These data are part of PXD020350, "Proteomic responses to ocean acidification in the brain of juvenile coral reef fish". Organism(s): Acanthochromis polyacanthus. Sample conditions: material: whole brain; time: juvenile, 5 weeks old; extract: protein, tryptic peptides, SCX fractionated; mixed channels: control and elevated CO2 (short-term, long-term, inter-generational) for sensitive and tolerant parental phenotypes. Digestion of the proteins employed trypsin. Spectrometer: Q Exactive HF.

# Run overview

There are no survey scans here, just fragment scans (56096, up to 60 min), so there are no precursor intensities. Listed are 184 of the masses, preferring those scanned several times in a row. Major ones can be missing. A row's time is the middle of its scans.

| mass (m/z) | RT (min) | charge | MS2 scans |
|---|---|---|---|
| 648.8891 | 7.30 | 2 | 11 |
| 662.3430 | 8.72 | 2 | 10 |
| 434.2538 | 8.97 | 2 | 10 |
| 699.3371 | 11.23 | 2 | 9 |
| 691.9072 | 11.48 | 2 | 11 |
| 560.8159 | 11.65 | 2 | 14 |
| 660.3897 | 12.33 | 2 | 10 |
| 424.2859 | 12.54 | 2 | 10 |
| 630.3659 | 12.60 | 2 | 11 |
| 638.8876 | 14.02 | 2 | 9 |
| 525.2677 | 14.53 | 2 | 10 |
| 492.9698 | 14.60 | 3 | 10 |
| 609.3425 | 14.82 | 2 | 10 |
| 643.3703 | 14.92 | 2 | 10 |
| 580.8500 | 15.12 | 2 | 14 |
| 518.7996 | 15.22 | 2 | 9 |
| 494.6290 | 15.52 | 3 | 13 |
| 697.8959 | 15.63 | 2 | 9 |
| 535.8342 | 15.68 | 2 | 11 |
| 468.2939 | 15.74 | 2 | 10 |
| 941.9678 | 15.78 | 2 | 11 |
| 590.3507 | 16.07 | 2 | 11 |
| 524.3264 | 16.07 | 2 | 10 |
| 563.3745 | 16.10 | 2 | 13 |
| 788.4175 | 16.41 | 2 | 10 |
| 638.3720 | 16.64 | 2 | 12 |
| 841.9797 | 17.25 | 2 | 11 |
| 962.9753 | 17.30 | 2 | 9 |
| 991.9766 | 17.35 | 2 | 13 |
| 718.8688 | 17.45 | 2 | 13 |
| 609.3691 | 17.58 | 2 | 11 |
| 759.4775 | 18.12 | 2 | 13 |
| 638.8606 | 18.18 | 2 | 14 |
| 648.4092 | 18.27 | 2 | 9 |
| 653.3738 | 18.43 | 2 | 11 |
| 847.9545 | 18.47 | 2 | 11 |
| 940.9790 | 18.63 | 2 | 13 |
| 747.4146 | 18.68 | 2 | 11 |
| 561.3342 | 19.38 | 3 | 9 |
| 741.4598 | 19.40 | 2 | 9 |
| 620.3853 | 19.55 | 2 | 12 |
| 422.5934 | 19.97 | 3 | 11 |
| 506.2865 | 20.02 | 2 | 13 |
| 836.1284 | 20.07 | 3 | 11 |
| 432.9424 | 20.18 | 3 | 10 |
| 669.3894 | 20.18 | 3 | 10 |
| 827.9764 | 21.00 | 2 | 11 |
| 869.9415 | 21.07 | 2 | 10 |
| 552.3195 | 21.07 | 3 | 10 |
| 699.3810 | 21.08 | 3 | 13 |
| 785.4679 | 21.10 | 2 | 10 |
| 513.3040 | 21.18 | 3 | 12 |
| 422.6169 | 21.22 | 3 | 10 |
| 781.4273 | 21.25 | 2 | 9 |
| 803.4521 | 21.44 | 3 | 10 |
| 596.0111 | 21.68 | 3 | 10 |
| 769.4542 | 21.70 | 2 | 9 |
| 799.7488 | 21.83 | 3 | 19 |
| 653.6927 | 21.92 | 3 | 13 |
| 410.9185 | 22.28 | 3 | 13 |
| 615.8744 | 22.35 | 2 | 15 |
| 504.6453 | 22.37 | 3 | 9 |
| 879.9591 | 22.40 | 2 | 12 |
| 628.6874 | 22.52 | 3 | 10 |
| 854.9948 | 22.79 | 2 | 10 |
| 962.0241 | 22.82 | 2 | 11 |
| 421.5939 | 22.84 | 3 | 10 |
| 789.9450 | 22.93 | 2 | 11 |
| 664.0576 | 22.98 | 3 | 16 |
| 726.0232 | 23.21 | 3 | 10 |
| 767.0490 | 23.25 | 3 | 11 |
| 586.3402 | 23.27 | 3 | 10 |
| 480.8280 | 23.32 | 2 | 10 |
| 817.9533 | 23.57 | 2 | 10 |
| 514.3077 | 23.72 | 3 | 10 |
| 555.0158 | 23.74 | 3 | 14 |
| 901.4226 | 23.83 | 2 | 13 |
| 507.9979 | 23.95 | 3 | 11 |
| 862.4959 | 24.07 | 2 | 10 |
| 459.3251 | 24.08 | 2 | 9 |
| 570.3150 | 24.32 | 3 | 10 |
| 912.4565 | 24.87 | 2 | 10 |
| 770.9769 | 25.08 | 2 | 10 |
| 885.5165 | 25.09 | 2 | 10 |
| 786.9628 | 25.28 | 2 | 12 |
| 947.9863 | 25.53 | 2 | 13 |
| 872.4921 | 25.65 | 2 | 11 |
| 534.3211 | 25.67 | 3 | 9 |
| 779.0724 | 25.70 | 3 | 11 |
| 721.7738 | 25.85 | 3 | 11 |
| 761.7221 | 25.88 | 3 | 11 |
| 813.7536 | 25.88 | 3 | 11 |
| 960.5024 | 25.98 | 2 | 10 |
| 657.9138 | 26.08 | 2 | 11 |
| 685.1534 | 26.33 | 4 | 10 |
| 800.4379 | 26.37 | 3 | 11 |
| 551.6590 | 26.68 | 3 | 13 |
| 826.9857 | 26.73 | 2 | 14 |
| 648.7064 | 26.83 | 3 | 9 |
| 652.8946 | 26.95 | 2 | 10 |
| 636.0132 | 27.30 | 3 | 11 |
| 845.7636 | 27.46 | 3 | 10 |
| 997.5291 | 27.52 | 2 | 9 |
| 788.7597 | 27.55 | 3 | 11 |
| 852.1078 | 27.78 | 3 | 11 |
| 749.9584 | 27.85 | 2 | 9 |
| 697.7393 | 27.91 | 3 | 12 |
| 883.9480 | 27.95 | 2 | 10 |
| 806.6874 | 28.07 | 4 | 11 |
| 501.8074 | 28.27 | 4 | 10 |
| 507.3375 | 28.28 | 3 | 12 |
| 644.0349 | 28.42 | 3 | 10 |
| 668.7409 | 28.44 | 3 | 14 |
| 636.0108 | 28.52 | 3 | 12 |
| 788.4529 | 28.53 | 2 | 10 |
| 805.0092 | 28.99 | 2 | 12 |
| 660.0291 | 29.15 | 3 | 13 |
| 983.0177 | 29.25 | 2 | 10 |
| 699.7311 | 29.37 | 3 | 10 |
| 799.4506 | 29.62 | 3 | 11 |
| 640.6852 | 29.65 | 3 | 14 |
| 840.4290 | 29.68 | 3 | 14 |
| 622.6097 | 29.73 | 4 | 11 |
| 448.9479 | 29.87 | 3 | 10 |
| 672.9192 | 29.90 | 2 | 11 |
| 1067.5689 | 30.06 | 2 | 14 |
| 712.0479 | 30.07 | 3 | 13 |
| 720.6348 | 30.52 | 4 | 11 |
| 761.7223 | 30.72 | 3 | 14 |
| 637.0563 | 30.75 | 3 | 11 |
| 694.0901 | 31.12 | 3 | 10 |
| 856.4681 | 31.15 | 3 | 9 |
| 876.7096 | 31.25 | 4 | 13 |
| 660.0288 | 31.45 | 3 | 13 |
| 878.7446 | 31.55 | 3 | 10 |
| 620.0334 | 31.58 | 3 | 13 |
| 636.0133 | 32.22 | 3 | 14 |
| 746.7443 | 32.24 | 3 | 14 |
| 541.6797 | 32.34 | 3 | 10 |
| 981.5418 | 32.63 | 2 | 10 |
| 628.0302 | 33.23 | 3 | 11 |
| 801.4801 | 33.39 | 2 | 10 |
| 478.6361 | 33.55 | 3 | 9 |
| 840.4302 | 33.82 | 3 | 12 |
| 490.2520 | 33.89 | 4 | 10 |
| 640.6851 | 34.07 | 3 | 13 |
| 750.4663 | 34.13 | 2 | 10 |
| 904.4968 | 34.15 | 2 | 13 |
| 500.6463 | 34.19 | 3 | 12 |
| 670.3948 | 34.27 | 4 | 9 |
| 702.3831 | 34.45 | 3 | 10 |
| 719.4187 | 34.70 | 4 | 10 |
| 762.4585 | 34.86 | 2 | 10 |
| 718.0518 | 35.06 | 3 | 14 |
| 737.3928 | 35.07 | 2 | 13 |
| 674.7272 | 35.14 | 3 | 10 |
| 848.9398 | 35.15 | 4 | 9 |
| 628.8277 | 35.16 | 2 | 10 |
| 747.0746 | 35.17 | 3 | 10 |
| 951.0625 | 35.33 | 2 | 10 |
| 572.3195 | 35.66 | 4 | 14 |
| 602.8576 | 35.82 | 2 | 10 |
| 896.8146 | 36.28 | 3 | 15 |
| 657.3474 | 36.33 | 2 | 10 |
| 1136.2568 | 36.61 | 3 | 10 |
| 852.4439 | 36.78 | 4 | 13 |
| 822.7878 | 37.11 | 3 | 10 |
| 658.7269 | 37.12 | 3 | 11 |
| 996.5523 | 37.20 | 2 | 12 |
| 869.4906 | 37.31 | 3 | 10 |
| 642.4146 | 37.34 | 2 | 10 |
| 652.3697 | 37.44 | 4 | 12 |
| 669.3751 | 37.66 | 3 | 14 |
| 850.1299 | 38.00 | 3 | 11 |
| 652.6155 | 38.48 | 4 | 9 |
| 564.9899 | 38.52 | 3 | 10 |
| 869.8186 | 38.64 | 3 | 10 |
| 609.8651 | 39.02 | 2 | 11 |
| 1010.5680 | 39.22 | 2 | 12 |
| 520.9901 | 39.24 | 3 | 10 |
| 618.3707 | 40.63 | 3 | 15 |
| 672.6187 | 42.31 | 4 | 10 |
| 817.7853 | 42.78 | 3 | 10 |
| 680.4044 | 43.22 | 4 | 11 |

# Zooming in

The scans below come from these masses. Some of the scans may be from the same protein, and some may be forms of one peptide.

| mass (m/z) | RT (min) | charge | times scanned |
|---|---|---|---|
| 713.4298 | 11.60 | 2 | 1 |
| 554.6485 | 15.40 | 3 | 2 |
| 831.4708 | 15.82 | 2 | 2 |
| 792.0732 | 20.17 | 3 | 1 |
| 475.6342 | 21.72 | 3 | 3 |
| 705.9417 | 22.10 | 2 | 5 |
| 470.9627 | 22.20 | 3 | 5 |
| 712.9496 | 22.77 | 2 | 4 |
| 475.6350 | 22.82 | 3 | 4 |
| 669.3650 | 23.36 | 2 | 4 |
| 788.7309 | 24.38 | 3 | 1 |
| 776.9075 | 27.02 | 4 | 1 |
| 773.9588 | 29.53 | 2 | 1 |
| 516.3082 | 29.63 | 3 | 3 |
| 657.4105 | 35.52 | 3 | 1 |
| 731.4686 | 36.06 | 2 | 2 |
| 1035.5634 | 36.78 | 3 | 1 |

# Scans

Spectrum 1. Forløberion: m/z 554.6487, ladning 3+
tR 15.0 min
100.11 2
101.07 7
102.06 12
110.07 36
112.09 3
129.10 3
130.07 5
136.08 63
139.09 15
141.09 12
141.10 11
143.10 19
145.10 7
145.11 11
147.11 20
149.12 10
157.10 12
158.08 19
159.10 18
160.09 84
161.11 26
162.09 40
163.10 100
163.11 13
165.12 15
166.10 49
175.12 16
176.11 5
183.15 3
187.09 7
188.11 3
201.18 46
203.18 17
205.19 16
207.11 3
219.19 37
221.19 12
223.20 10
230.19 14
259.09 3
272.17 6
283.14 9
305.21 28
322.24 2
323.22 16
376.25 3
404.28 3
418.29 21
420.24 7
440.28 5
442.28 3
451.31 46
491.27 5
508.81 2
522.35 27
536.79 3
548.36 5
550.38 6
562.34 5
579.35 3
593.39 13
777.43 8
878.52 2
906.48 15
Proposed sequence: [+304.2054]-ISSGQEYAAK[+304.2054]
Posterior probability: 0.99
Other contenders: nothing close
Protein: calcium/calmodulin-dependent protein kinase (A0A3Q1GEQ9)
Interpreted peaks: {"y1+": 451.31, "y2+": 522.35, "y3+": 593.39, "b1+": 418.29, "b5+": 777.43, "b6+": 906.48, "immonium Q": 101.07, "immonium E": 102.06, "immonium Y": 136.08, "cleaved tag": 305.21}

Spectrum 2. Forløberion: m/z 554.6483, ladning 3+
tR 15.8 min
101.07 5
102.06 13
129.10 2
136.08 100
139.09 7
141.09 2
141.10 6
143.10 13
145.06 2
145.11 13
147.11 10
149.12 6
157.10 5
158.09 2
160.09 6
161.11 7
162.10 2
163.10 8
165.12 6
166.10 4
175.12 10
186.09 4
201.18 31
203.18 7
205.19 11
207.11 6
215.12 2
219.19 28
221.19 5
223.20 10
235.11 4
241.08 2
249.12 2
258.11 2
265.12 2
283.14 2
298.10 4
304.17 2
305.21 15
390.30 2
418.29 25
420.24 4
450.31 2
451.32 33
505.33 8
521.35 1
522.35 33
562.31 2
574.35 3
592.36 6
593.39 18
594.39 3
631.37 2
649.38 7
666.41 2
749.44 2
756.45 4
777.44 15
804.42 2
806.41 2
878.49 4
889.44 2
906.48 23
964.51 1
The same precursor as scan 1. The peaks in common include that scan's b1+, b5+, b6+, y1+, y2+ and y3+.
Proposed sequence: [+304.2054]-ISSGQEYAAK[+304.2054]
Posterior probability: 0.99
Other contenders: nothing close
Protein: calcium/calmodulin-dependent protein kinase (A0A3Q1GEQ9)
Interpreted peaks: {"y1+": 451.32, "y2+": 522.35, "y3+": 593.39, "y4+": 756.45, "b1+": 418.29, "b2+": 505.33, "b3+": 592.36, "b4+": 649.38, "b5+": 777.44, "b6+": 906.48, "b3-H2O+": 574.35, "b4-H2O+": 631.37, "a1+": 390.30, "a5+": 749.44, "a6+": 878.49, "SG internal": 145.06, "GQ-CO internal": 158.09, "GQ internal": 186.09, "YA-CO internal": 207.11, "YA internal": 235.11, "QE internal": 258.11, "immonium Q": 101.07, "immonium E": 102.06, "immonium Y": 136.08, "cleaved tag": 305.21}

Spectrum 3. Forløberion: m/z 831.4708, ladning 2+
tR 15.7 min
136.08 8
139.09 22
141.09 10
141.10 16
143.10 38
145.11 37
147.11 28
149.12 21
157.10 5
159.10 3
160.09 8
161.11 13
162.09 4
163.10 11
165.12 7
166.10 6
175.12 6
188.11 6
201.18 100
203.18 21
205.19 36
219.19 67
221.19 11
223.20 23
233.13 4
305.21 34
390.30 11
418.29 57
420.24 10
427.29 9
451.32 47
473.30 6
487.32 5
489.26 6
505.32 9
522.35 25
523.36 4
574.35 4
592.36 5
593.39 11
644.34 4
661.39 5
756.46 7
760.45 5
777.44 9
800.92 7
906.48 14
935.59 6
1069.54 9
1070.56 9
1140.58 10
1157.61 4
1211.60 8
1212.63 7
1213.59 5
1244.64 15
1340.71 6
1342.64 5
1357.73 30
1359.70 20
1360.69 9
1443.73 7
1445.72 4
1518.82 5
The same neutral mass as scan 1, in a different charge state. Recurring here: scan 1's b1+, b5+, b6+, y1+, y2+ and y3+.
Proposed sequence: [+304.2054]-ISSGQEYAAK[+304.2054]
Posterior probability: 0.99
Other contenders: nothing close
Protein: calcium/calmodulin-dependent protein kinase (A0A3Q1GEQ9)
Interpreted peaks: {"y1+": 451.32, "y2+": 522.35, "y3+": 593.39, "y4+": 756.46, "y7+": 1070.56, "y8+": 1157.61, "y9+": 1244.64, "b1+": 418.29, "b2+": 505.32, "b3+": 592.36, "b5+": 777.44, "b6+": 906.48, "b7+": 1069.54, "b8+": 1140.58, "b9+": 1211.60, "b2-H2O+": 487.32, "b3-H2O+": 574.35, "a1+": 390.30, "immonium Y": 136.08, "cleaved tag": 305.21}

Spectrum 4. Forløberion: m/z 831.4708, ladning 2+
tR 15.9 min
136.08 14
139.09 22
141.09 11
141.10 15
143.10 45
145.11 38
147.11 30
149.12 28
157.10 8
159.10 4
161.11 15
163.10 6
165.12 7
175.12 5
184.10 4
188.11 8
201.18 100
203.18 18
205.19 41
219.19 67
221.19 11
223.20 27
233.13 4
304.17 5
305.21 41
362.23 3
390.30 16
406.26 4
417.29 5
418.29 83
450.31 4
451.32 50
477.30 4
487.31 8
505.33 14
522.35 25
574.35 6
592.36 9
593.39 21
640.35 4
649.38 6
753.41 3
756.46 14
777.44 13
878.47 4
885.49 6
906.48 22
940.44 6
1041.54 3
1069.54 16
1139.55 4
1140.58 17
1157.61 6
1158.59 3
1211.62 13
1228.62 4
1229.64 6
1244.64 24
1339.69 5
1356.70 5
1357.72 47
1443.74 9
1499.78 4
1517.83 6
The same precursor as scan 3 and at about the same time. Recurring here: that scan's b8+, b9+, y1+, y2+, y3+, y4+, y8+ and y9+.
Proposed sequence: [+304.2054]-ISSGQEYAAK[+304.2054]
Posterior probability: 0.99
Other contenders: nothing close
Protein: calcium/calmodulin-dependent protein kinase (A0A3Q1GEQ9)
Interpreted peaks: {"y1+": 451.32, "y2+": 522.35, "y3+": 593.39, "y4+": 756.46, "y5+": 885.49, "y8+": 1157.61, "y9+": 1244.64, "b1+": 418.29, "b2+": 505.33, "b3+": 592.36, "b4+": 649.38, "b5+": 777.44, "b6+": 906.48, "b7+": 1069.54, "b8+": 1140.58, "b9+": 1211.62, "b2-H2O+": 487.31, "b3-H2O+": 574.35, "a1+": 390.30, "a7+": 1041.54, "immonium Y": 136.08, "cleaved tag": 305.21}

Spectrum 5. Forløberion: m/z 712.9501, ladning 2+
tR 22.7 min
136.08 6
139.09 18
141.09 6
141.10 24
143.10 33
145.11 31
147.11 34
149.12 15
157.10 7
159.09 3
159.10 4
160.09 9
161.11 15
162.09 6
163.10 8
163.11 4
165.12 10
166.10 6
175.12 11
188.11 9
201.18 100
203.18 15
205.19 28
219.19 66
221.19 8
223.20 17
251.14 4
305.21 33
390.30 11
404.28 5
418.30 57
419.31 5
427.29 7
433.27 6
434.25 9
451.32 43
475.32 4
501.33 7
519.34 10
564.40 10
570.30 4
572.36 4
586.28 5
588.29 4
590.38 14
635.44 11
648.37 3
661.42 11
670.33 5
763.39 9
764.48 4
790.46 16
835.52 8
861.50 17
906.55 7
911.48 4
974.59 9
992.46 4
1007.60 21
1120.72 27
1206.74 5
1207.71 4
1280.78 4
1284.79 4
Proposed sequence: [+304.2054]-ITAAEALK[+304.2054]
Posterior probability: 0.99
Other contenders: nothing close
Protein: calcium/calmodulin-dependent protein kinase (A0A3Q1GEQ9)
Interpreted peaks: {"y1+": 451.32, "y2+": 564.40, "y3+": 635.44, "y4+": 764.48, "y5+": 835.52, "y6+": 906.55, "y7+": 1007.60, "b1+": 418.30, "b2+": 519.34, "b3+": 590.38, "b4+": 661.42, "b5+": 790.46, "b6+": 861.50, "b7+": 974.59, "b2-H2O+": 501.33, "a1+": 390.30, "cleaved tag": 305.21}

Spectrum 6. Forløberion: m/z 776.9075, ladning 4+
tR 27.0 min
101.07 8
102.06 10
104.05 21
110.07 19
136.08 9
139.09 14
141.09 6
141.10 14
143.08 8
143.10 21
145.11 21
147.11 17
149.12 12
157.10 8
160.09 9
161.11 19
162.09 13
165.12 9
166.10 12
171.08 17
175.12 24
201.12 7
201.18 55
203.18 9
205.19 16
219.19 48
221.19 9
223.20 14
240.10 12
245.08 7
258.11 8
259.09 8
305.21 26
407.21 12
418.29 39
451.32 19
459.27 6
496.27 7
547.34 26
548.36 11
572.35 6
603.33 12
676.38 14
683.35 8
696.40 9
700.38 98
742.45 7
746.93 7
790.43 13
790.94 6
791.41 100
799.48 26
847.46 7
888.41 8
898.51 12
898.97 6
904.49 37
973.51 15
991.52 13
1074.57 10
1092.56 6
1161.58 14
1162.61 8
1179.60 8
Proposed sequence: [+304.2054]-LEEDISTSMTNSTATSK[+304.2054]PPVTMR
Posterior probability: 0.99
Other contenders: nothing close
Protein: Poly(rC) binding protein 2 (A0A3Q1G018)
Interpreted peaks: {"y1+": 175.12, "y3+": 407.21, "y5+": 603.33, "y6+": 700.38, "y10++": 696.40, "y11++": 746.93, "y12++": 790.43, "y13++": 847.46, "b1+": 418.29, "b2+": 547.34, "b3+": 676.38, "b4+": 791.41, "b5+": 904.49, "b6+": 991.52, "b7+": 1092.56, "b8+": 1179.60, "y6-NH3+": 683.35, "b6-H2O+": 973.51, "b7-H2O+": 1074.57, "b8-H2O+": 1161.58, "IS internal": 201.12, "ED internal": 245.08, "EE internal": 259.09, "immonium E": 102.06, "immonium M": 104.05, "cleaved tag": 305.21}

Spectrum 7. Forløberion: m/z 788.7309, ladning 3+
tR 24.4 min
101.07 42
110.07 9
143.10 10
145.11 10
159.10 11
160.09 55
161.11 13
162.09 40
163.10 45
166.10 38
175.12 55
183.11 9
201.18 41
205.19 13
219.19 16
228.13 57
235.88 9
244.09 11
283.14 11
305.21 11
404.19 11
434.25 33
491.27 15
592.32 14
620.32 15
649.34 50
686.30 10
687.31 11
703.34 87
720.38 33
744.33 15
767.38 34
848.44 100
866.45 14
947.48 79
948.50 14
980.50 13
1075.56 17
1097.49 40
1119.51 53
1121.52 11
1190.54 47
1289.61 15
Proposed sequence: [+304.2054]-ESAGAQVQVAGDMLPNSTER
Posterior probability: 0.99
Other contenders: nothing close
Protein: Poly(rC) binding protein 2 (A0A3Q1G018)
Interpreted peaks: {"y1+": 175.12, "y6+": 703.34, "y10+": 1119.51, "y11+": 1190.54, "y12+": 1289.61, "b1+": 434.25, "b3+": 592.32, "b4+": 649.34, "b5+": 720.38, "b6+": 848.44, "b8+": 1075.56, "y6-NH3+": 686.30, "QV internal": 228.13, "AGD internal": 244.09, "immonium Q": 101.07}

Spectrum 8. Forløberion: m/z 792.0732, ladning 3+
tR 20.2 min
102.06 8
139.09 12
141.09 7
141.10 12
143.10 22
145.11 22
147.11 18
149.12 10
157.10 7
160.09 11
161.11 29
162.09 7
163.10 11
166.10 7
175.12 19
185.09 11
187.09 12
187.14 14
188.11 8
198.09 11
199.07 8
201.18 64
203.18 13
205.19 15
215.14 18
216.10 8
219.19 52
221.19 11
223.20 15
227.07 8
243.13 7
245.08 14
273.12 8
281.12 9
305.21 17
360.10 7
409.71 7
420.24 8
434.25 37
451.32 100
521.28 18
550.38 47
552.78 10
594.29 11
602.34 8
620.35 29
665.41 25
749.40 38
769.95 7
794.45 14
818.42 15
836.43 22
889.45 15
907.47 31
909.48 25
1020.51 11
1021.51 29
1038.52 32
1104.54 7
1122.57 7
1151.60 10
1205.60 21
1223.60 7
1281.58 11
Proposed sequence: [+304.2054]-ESVESANTTIEDEDVK[+304.2054]
Posterior probability: 0.99
Other contenders: nothing close
Protein: calcium/calmodulin-dependent protein kinase (A0A3Q1GEQ9)
Interpreted peaks: {"y1+": 451.32, "y2+": 550.38, "y3+": 665.41, "y4+": 794.45, "y5+": 909.48, "y6+": 1038.52, "y7+": 1151.60, "b1+": 434.25, "b2+": 521.28, "b3+": 620.35, "b4+": 749.40, "b5+": 836.43, "b6+": 907.47, "b7+": 1021.51, "b9+": 1223.60, "y6-H2O+": 1020.51, "b3-H2O+": 602.34, "b5-H2O+": 818.42, "b6-H2O+": 889.45, "b8-H2O+": 1104.54, "b9-H2O+": 1205.60, "TI-CO internal": 187.14, "NT-H2O internal": 198.09, "TI internal": 215.14, "NT internal": 216.10, "ED-H2O internal": 227.07, "IE internal": 243.13, "ED internal": 245.08, "SAN internal": 273.12, "DED internal": 360.10, "immonium E": 102.06, "cleaved tag": 305.21}

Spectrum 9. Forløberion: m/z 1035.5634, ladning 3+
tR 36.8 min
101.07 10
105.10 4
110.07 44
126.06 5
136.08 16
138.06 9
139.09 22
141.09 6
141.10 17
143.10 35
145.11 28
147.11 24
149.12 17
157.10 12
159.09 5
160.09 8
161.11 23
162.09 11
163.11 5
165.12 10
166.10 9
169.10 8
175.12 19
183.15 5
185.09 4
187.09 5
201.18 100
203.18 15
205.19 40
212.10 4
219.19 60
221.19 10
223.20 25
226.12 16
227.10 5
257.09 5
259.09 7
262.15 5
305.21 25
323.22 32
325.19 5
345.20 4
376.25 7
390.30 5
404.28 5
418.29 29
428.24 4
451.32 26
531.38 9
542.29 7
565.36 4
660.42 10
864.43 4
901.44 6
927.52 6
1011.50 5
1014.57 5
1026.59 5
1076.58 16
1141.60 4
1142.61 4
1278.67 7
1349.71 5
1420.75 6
Proposed sequence: not identified

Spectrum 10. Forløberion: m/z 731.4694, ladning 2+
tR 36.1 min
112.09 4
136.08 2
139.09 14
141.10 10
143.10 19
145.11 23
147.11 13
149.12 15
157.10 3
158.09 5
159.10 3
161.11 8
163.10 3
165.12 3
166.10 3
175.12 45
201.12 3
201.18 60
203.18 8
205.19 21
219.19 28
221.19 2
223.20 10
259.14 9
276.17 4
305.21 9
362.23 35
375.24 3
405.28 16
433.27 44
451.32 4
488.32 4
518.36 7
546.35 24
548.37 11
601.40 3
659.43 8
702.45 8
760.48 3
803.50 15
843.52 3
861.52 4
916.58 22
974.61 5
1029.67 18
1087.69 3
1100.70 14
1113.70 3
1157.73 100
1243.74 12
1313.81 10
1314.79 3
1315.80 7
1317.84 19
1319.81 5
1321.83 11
Proposed sequence: [+304.2054]-GAILTTLLVTR
Posterior probability: 0.99
Other contenders: nothing close
Protein: calcium/calmodulin-dependent protein kinase (A0A3Q1GEQ9)
Interpreted peaks: {"y1+": 175.12, "y2+": 276.17, "y3+": 375.24, "y4+": 488.32, "y5+": 601.40, "y6+": 702.45, "y7+": 803.50, "y8+": 916.58, "y9+": 1029.67, "y10+": 1100.70, "b1+": 362.23, "b2+": 433.27, "b3+": 546.35, "b4+": 659.43, "b5+": 760.48, "b7+": 974.61, "b8+": 1087.69, "y1-NH3+": 158.09, "y2-NH3+": 259.14, "b6-H2O+": 843.52, "a2+": 405.28, "a3+": 518.36, "immonium R-NH3": 112.09, "cleaved tag": 305.21}

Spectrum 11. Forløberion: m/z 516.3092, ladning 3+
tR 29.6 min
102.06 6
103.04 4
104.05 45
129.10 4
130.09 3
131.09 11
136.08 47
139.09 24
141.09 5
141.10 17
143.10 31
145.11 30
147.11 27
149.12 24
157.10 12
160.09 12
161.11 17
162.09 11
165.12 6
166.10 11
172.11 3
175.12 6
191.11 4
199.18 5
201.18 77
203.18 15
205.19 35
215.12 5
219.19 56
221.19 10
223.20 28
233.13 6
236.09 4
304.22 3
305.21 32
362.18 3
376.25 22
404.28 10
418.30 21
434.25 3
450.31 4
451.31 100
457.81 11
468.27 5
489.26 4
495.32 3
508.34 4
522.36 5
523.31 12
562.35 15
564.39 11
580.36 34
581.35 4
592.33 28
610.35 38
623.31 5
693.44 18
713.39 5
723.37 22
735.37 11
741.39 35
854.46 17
Proposed sequence: [+304.2054]-AFSMIIEK[+304.2054]
Posterior probability: 0.99
Other contenders: nothing close
Protein: Poly(rC) binding protein 2 (A0A3Q1G018)
Interpreted peaks: {"y1+": 451.31, "y2+": 580.36, "y3+": 693.44, "b1+": 376.25, "b2+": 523.31, "b3+": 610.35, "b4+": 741.39, "b5+": 854.46, "y2-H2O+": 562.35, "b3-H2O+": 592.33, "b4-H2O+": 723.37, "a2+": 495.32, "a4+": 713.39, "immonium E": 102.06, "immonium M": 104.05, "cleaved tag": 305.21}

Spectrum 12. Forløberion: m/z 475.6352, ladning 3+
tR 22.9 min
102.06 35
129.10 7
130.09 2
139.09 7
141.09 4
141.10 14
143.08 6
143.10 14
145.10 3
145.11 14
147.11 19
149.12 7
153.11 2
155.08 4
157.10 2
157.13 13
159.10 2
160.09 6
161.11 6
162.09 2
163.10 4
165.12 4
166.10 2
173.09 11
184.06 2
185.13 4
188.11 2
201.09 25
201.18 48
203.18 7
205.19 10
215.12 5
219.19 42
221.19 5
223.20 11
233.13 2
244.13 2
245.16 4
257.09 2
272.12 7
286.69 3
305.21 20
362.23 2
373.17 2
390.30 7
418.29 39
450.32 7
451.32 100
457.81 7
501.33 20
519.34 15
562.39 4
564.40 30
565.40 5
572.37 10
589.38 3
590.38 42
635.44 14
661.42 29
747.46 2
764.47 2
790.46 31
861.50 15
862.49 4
Same neutral mass as scan 5, in a different charge state and at about the same time. Shared peaks include scan 5's b3+, b4+, b5+, b6+, y1+, y2+, y3+ and y4+.
Proposed sequence: [+304.2054]-ITAAEALK[+304.2054]
Posterior probability: 0.99
Other contenders: nothing close
Protein: calcium/calmodulin-dependent protein kinase (A0A3Q1GEQ9)
Interpreted peaks: {"y1+": 451.32, "y2+": 564.40, "y3+": 635.44, "y4+": 764.47, "b1+": 418.29, "b2+": 519.34, "b3+": 590.38, "b4+": 661.42, "b5+": 790.46, "b6+": 861.50, "y4-NH3+": 747.46, "b2-H2O+": 501.33, "b3-H2O+": 572.37, "a1+": 390.30, "a3+": 562.39, "AA internal": 143.08, "TA-H2O internal": 155.08, "AL-CO internal": 157.13, "TA internal": 173.09, "AL internal": 185.13, "AE internal": 201.09, "TAA internal": 244.13, "AAE internal": 272.12, "TAAE internal": 373.17, "immonium E": 102.06, "cleaved tag": 305.21}

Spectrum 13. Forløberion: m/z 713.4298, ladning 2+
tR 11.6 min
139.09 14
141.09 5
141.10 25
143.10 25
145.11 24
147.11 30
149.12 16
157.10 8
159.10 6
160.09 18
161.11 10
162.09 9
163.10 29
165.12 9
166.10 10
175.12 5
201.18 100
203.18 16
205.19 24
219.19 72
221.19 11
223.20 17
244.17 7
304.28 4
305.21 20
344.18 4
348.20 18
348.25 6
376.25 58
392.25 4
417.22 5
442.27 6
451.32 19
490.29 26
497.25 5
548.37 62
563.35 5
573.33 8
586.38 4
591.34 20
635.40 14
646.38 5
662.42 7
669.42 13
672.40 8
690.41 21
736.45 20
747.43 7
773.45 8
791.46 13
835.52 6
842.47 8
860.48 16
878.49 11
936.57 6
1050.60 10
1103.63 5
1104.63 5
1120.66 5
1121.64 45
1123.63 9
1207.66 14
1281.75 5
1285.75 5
Proposed sequence: [+304.2054]-ANTVTSPK[+304.2054]
Posterior probability: 0.99
Other contenders: nothing close
Protein: calcium/calmodulin-dependent protein kinase (A0A3Q1GEQ9)
Interpreted peaks: {"y1+": 451.32, "y2+": 548.37, "y3+": 635.40, "y4+": 736.45, "y5+": 835.52, "y6+": 936.57, "y7+": 1050.60, "b1+": 376.25, "b2+": 490.29, "b3+": 591.34, "b4+": 690.41, "b5+": 791.46, "b6+": 878.49, "b3-H2O+": 573.33, "b4-H2O+": 672.40, "b5-H2O+": 773.45, "b6-H2O+": 860.48, "a1+": 348.25, "a3+": 563.35, "cleaved tag": 305.21}

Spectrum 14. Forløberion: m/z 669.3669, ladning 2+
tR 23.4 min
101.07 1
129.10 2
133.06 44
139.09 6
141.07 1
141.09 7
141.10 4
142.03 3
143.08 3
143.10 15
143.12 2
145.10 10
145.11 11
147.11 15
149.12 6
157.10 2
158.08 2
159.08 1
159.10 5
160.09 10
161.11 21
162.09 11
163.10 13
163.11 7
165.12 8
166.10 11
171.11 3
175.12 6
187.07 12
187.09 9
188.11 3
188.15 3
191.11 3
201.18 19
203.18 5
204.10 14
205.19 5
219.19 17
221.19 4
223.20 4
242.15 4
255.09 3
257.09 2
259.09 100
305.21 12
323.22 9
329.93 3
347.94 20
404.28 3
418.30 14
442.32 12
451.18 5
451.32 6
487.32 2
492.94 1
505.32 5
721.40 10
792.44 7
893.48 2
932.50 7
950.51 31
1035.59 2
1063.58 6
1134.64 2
Proposed sequence: [+304.2054]-LSSEATGLAAN
Posterior probability: 0.99
Other contenders: nothing close
Protein: Poly(rC) binding protein 2 (A0A3Q1G018)
Interpreted peaks: {"y1+": 133.06, "y2+": 204.10, "b1+": 418.30, "b2+": 505.32, "b4+": 721.40, "b5+": 792.44, "b6+": 893.48, "b7+": 950.51, "b8+": 1063.58, "b9+": 1134.64, "y2-NH3+": 187.07, "b2-H2O+": 487.32, "b7-H2O+": 932.50, "GLA internal": 242.15, "cleaved tag": 305.21}

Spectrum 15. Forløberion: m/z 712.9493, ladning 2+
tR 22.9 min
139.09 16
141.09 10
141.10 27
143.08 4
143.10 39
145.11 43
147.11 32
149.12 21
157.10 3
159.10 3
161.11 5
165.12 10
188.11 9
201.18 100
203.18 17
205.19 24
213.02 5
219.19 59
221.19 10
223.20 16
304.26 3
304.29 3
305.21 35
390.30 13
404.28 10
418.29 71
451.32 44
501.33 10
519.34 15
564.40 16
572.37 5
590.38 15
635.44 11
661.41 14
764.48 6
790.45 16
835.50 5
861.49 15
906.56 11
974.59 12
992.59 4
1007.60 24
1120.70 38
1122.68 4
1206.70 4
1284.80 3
The same neutral mass as scan 12, at another charge and at about the same time. The peaks in common include scan 12's b3+, b4+, b5+, b6+, y1+, y2+, y3+ and y4+.
Proposed sequence: [+304.2054]-ITAAEALK[+304.2054]
Posterior probability: 0.99
Other contenders: nothing close
Protein: calcium/calmodulin-dependent protein kinase (A0A3Q1GEQ9)
Interpreted peaks: {"y1+": 451.32, "y2+": 564.40, "y3+": 635.44, "y4+": 764.48, "y6+": 906.56, "y7+": 1007.60, "b1+": 418.29, "b2+": 519.34, "b3+": 590.38, "b4+": 661.41, "b5+": 790.45, "b6+": 861.49, "b7+": 974.59, "b2-H2O+": 501.33, "b3-H2O+": 572.37, "a1+": 390.30, "cleaved tag": 305.21}

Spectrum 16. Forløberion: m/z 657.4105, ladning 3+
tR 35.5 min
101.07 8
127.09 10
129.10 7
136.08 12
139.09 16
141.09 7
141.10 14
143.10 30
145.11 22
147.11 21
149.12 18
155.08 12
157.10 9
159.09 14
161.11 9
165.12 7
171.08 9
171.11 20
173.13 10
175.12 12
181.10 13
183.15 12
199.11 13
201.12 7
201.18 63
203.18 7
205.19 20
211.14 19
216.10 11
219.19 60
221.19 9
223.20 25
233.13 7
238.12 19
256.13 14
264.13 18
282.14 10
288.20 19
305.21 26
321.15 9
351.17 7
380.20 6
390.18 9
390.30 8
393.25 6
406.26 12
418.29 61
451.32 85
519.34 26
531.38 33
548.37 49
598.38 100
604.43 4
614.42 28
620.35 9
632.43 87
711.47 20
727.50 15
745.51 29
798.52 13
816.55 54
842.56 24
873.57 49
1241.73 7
Proposed sequence: [+304.2054]-IITLAGPTTSIFK[+304.2054]
Posterior probability: 0.99
Other contenders: nothing close
Protein: Poly(rC) binding protein 2 (A0A3Q1G018)
Interpreted peaks: {"y1+": 451.32, "y2+": 598.38, "y3+": 711.47, "b1+": 418.29, "b2+": 531.38, "b3+": 632.43, "b4+": 745.51, "b5+": 816.55, "b6+": 873.57, "b3-H2O+": 614.42, "b4-H2O+": 727.50, "b10-H2O+": 1241.73, "a1+": 390.30, "a3+": 604.43, "GP-CO internal": 127.09, "GP internal": 155.08, "PT-CO internal": 171.11, "SI-CO internal": 173.13, "PT-H2O internal": 181.10, "PT internal": 199.11, "SI internal": 201.12, "GPT-H2O internal": 238.12, "GPT internal": 256.13, "cleaved tag": 305.21}

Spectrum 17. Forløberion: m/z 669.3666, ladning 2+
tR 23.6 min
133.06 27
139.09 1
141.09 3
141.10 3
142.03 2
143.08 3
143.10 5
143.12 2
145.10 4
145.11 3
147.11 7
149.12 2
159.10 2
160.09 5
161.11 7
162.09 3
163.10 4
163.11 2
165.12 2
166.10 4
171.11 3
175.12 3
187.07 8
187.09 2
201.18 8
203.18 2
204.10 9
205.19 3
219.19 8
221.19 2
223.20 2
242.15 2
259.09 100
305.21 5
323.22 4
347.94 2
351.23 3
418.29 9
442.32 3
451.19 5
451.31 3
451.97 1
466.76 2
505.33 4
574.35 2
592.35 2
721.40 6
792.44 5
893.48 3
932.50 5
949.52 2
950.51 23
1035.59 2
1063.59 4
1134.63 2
Same precursor as scan 14 and at about the same time. The peaks in common include that scan's b4+, b5+, b6+, b7+, b8+, b9+, y1+ and y2+.
Proposed sequence: [+304.2054]-LSSEATGLAAN
Posterior probability: 0.99
Other contenders: nothing close
Protein: Poly(rC) binding protein 2 (A0A3Q1G018)
Interpreted peaks: {"y1+": 133.06, "y2+": 204.10, "b1+": 418.29, "b2+": 505.33, "b3+": 592.35, "b4+": 721.40, "b5+": 792.44, "b6+": 893.48, "b7+": 950.51, "b8+": 1063.59, "b9+": 1134.63, "y2-NH3+": 187.07, "b3-H2O+": 574.35, "b7-H2O+": 932.50, "a8+": 1035.59, "GLA internal": 242.15, "cleaved tag": 305.21}

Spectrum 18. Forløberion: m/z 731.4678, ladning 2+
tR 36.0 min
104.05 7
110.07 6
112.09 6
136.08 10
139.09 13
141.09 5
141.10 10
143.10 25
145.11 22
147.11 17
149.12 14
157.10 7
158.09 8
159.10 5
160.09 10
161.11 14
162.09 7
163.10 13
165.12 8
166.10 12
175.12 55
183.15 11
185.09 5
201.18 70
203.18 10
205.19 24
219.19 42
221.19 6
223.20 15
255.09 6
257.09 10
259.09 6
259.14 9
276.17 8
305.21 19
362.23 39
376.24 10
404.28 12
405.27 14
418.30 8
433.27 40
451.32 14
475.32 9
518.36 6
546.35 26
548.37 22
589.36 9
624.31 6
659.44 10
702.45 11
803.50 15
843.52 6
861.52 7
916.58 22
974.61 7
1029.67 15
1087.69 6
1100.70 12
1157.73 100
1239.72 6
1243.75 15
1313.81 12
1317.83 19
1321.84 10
Same precursor as scan 10 and at about the same time. Recurring here: that scan's b8+, y1+, y2+, y6+, y7+, y8+, y9+ and y10+.
Proposed sequence: [+304.2054]-GAILTTLLVTR
Posterior probability: 0.99
Other contenders: nothing close
Protein: calcium/calmodulin-dependent protein kinase (A0A3Q1GEQ9)
Interpreted peaks: {"y1+": 175.12, "y2+": 276.17, "y6+": 702.45, "y7+": 803.50, "y8+": 916.58, "y9+": 1029.67, "y10+": 1100.70, "b1+": 362.23, "b2+": 433.27, "b3+": 546.35, "b4+": 659.44, "b6+": 861.52, "b7+": 974.61, "b8+": 1087.69, "y1-NH3+": 158.09, "y2-NH3+": 259.14, "b6-H2O+": 843.52, "a2+": 405.27, "a3+": 518.36, "immonium R-NH3": 112.09, "cleaved tag": 305.21}

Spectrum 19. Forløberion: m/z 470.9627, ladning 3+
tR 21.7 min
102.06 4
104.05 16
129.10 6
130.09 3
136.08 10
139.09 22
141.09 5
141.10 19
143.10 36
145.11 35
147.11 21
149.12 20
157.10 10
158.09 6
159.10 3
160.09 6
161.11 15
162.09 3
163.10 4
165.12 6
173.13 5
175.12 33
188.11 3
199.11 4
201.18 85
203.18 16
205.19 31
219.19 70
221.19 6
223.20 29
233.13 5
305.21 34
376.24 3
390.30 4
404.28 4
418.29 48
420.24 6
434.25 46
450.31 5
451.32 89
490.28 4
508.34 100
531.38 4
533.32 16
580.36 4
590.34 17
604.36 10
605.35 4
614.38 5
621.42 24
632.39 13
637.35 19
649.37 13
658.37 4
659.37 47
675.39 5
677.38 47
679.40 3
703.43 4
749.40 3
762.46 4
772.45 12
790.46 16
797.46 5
Proposed sequence: [+304.2054]-EVGSIIGK[+304.2054]
Posterior probability: 0.99
Other contenders: nothing close
Protein: Poly(rC) binding protein 2 (A0A3Q1G018)
Interpreted peaks: {"y1+": 451.32, "y2+": 508.34, "y3+": 621.42, "b1+": 434.25, "b2+": 533.32, "b3+": 590.34, "b4+": 677.38, "b5+": 790.46, "b4-H2O+": 659.37, "b5-H2O+": 772.45, "immonium E": 102.06, "cleaved tag": 305.21}

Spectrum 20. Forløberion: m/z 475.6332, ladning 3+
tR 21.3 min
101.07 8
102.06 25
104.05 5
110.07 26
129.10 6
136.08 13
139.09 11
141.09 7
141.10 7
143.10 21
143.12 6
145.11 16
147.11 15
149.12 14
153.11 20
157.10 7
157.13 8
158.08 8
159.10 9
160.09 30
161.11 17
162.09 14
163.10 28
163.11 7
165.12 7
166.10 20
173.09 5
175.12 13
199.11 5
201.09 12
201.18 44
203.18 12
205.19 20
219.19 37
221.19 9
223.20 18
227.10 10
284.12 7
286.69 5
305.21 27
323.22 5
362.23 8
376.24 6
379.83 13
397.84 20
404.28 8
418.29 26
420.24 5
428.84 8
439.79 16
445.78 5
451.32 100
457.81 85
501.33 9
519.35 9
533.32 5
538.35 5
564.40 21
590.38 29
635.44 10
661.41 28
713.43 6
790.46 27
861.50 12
Same precursor as scan 12, but 2 min earlier. Recurring here: that scan's b2+, b3+, b4+, b5+, b6+, y1+, y2+ and y3+.
Proposed sequence: [+304.2054]-ITAAEALK[+304.2054]
Posterior probability: 0.99
Other contenders: nothing close
Protein: calcium/calmodulin-dependent protein kinase (A0A3Q1GEQ9)
Interpreted peaks: {"y1+": 451.32, "y2+": 564.40, "y3+": 635.44, "b1+": 418.29, "b2+": 519.35, "b3+": 590.38, "b4+": 661.41, "b5+": 790.46, "b6+": 861.50, "b2-H2O+": 501.33, "immonium E": 102.06, "cleaved tag": 305.21}

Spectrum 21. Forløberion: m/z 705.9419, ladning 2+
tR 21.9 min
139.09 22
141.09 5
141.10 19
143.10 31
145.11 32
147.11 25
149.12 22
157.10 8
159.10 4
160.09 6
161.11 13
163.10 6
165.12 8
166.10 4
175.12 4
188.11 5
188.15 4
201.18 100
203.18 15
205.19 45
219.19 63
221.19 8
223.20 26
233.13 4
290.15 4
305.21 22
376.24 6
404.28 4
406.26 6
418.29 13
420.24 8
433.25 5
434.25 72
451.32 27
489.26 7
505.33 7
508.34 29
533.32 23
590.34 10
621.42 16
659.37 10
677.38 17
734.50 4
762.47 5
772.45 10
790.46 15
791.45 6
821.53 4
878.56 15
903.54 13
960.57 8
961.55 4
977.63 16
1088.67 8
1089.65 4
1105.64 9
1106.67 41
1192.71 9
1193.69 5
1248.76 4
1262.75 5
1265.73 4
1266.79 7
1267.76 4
Same neutral mass as scan 19, at another charge and at about the same time. Recurring here: that scan's b1+, b2+, b3+, b4+, b5+, y1+, y2+ and y3+.
Proposed sequence: [+304.2054]-EVGSIIGK[+304.2054]
Posterior probability: 0.99
Other contenders: nothing close
Protein: Poly(rC) binding protein 2 (A0A3Q1G018)
Interpreted peaks: {"y1+": 451.32, "y2+": 508.34, "y3+": 621.42, "y4+": 734.50, "y5+": 821.53, "y6+": 878.56, "y7+": 977.63, "b1+": 434.25, "b2+": 533.32, "b3+": 590.34, "b4+": 677.38, "b5+": 790.46, "b6+": 903.54, "b7+": 960.57, "b4-H2O+": 659.37, "b5-H2O+": 772.45, "a1+": 406.26, "a2+": 505.33, "a5+": 762.47, "cleaved tag": 305.21}

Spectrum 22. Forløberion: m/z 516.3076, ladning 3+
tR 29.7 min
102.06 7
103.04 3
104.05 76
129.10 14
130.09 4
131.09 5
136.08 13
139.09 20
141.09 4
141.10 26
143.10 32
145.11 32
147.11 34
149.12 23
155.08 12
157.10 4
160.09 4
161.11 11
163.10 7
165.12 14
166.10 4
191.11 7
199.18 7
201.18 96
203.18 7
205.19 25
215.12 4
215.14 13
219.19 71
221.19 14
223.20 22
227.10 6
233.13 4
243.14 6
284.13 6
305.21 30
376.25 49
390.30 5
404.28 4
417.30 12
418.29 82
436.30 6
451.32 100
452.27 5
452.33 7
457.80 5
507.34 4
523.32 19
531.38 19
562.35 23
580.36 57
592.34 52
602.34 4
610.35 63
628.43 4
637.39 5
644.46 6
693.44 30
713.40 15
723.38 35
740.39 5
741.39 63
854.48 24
The same precursor as scan 11 and at about the same time. Shared peaks include scan 11's b1+, b2+, b3+, b4+, b5+, y1+, y2+ and y3+.
Proposed sequence: [+304.2054]-AFSMIIEK[+304.2054]
Posterior probability: 0.99
Other contenders: nothing close
Protein: Poly(rC) binding protein 2 (A0A3Q1G018)
Interpreted peaks: {"y1+": 451.32, "y2+": 580.36, "y3+": 693.44, "b1+": 376.25, "b2+": 523.32, "b3+": 610.35, "b4+": 741.39, "b5+": 854.48, "y2-H2O+": 562.35, "b3-H2O+": 592.34, "b4-H2O+": 723.38, "a4+": 713.40, "immonium E": 102.06, "immonium M": 104.05, "cleaved tag": 305.21}

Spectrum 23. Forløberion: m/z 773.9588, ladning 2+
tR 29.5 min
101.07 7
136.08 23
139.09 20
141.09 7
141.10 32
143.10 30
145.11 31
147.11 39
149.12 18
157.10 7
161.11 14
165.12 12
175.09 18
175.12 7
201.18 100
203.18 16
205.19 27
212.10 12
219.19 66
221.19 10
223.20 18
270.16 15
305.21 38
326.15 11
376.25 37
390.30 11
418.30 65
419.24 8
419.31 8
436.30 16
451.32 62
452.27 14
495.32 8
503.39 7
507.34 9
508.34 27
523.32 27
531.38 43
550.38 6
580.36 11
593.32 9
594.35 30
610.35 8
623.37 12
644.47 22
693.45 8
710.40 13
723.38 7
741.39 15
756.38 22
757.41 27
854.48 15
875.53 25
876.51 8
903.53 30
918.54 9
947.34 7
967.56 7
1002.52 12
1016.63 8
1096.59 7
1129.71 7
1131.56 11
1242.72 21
The same neutral mass as scan 22, in a different charge state and at about the same time. The peaks in common include that scan's b1+, b2+, b3+, b4+, b5+, y1+, y2+ and y3+.
Proposed sequence: [+304.2054]-AFSMIIEK[+304.2054]
Posterior probability: 0.99
Other contenders: nothing close
Protein: Poly(rC) binding protein 2 (A0A3Q1G018)
Interpreted peaks: {"y1+": 451.32, "y2+": 580.36, "y3+": 693.45, "b1+": 376.25, "b2+": 523.32, "b3+": 610.35, "b4+": 741.39, "b5+": 854.48, "b6+": 967.56, "b7+": 1096.59, "b4-H2O+": 723.38, "a2+": 495.32, "cleaved tag": 305.21}

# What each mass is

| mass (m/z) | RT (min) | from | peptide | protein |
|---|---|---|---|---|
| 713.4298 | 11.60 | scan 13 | [+304.2054]-ANTVTSPK[+304.2054] | calcium/calmodulin-dependent protein kinase (A0A3Q1GEQ9) |
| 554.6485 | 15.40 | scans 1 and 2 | [+304.2054]-ISSGQEYAAK[+304.2054] | calcium/calmodulin-dependent protein kinase (A0A3Q1GEQ9) |
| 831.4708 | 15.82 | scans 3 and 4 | [+304.2054]-ISSGQEYAAK[+304.2054] | calcium/calmodulin-dependent protein kinase (A0A3Q1GEQ9) |
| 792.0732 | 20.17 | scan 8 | [+304.2054]-ESVESANTTIEDEDVK[+304.2054] | calcium/calmodulin-dependent protein kinase (A0A3Q1GEQ9) |
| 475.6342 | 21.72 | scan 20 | [+304.2054]-ITAAEALK[+304.2054] | calcium/calmodulin-dependent protein kinase (A0A3Q1GEQ9) |
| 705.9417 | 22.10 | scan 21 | [+304.2054]-EVGSIIGK[+304.2054] | Poly(rC) binding protein 2 (A0A3Q1G018) |
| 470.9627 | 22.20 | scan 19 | [+304.2054]-EVGSIIGK[+304.2054] | Poly(rC) binding protein 2 (A0A3Q1G018) |
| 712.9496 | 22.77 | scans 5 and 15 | [+304.2054]-ITAAEALK[+304.2054] | calcium/calmodulin-dependent protein kinase (A0A3Q1GEQ9) |
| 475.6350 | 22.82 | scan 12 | [+304.2054]-ITAAEALK[+304.2054] | calcium/calmodulin-dependent protein kinase (A0A3Q1GEQ9) |
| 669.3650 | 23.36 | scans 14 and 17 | [+304.2054]-LSSEATGLAAN | Poly(rC) binding protein 2 (A0A3Q1G018) |
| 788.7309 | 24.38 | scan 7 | [+304.2054]-ESAGAQVQVAGDMLPNSTER | Poly(rC) binding protein 2 (A0A3Q1G018) |
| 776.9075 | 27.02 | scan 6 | [+304.2054]-LEEDISTSMTNSTATSK[+304.2054]PPVTMR | Poly(rC) binding protein 2 (A0A3Q1G018) |
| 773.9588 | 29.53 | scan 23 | [+304.2054]-AFSMIIEK[+304.2054] | Poly(rC) binding protein 2 (A0A3Q1G018) |
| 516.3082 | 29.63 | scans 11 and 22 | [+304.2054]-AFSMIIEK[+304.2054] | Poly(rC) binding protein 2 (A0A3Q1G018) |
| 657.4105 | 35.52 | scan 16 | [+304.2054]-IITLAGPTTSIFK[+304.2054] | Poly(rC) binding protein 2 (A0A3Q1G018) |
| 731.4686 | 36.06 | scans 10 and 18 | [+304.2054]-GAILTTLLVTR | calcium/calmodulin-dependent protein kinase (A0A3Q1GEQ9) |
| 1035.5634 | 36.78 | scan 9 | unknown | - |

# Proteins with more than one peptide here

- Scans 1, 2, 3, 4, 5, 8, 10, 12, 13, 15, 18 and 20: 5 peptides of calcium/calmodulin-dependent protein kinase (A0A3Q1GEQ9). These scans cover residues 33-42, 260-267, 301-311, 332-339 and 363-378 of its 519 residues.
- Scans 6, 7, 11, 14, 16, 17, 19, 21, 22 and 23: 6 peptides of Poly(rC) binding protein 2 (A0A3Q1G018). These scans cover residues 24-31, 58-101, 125-144 and 308-318 of its 318 residues.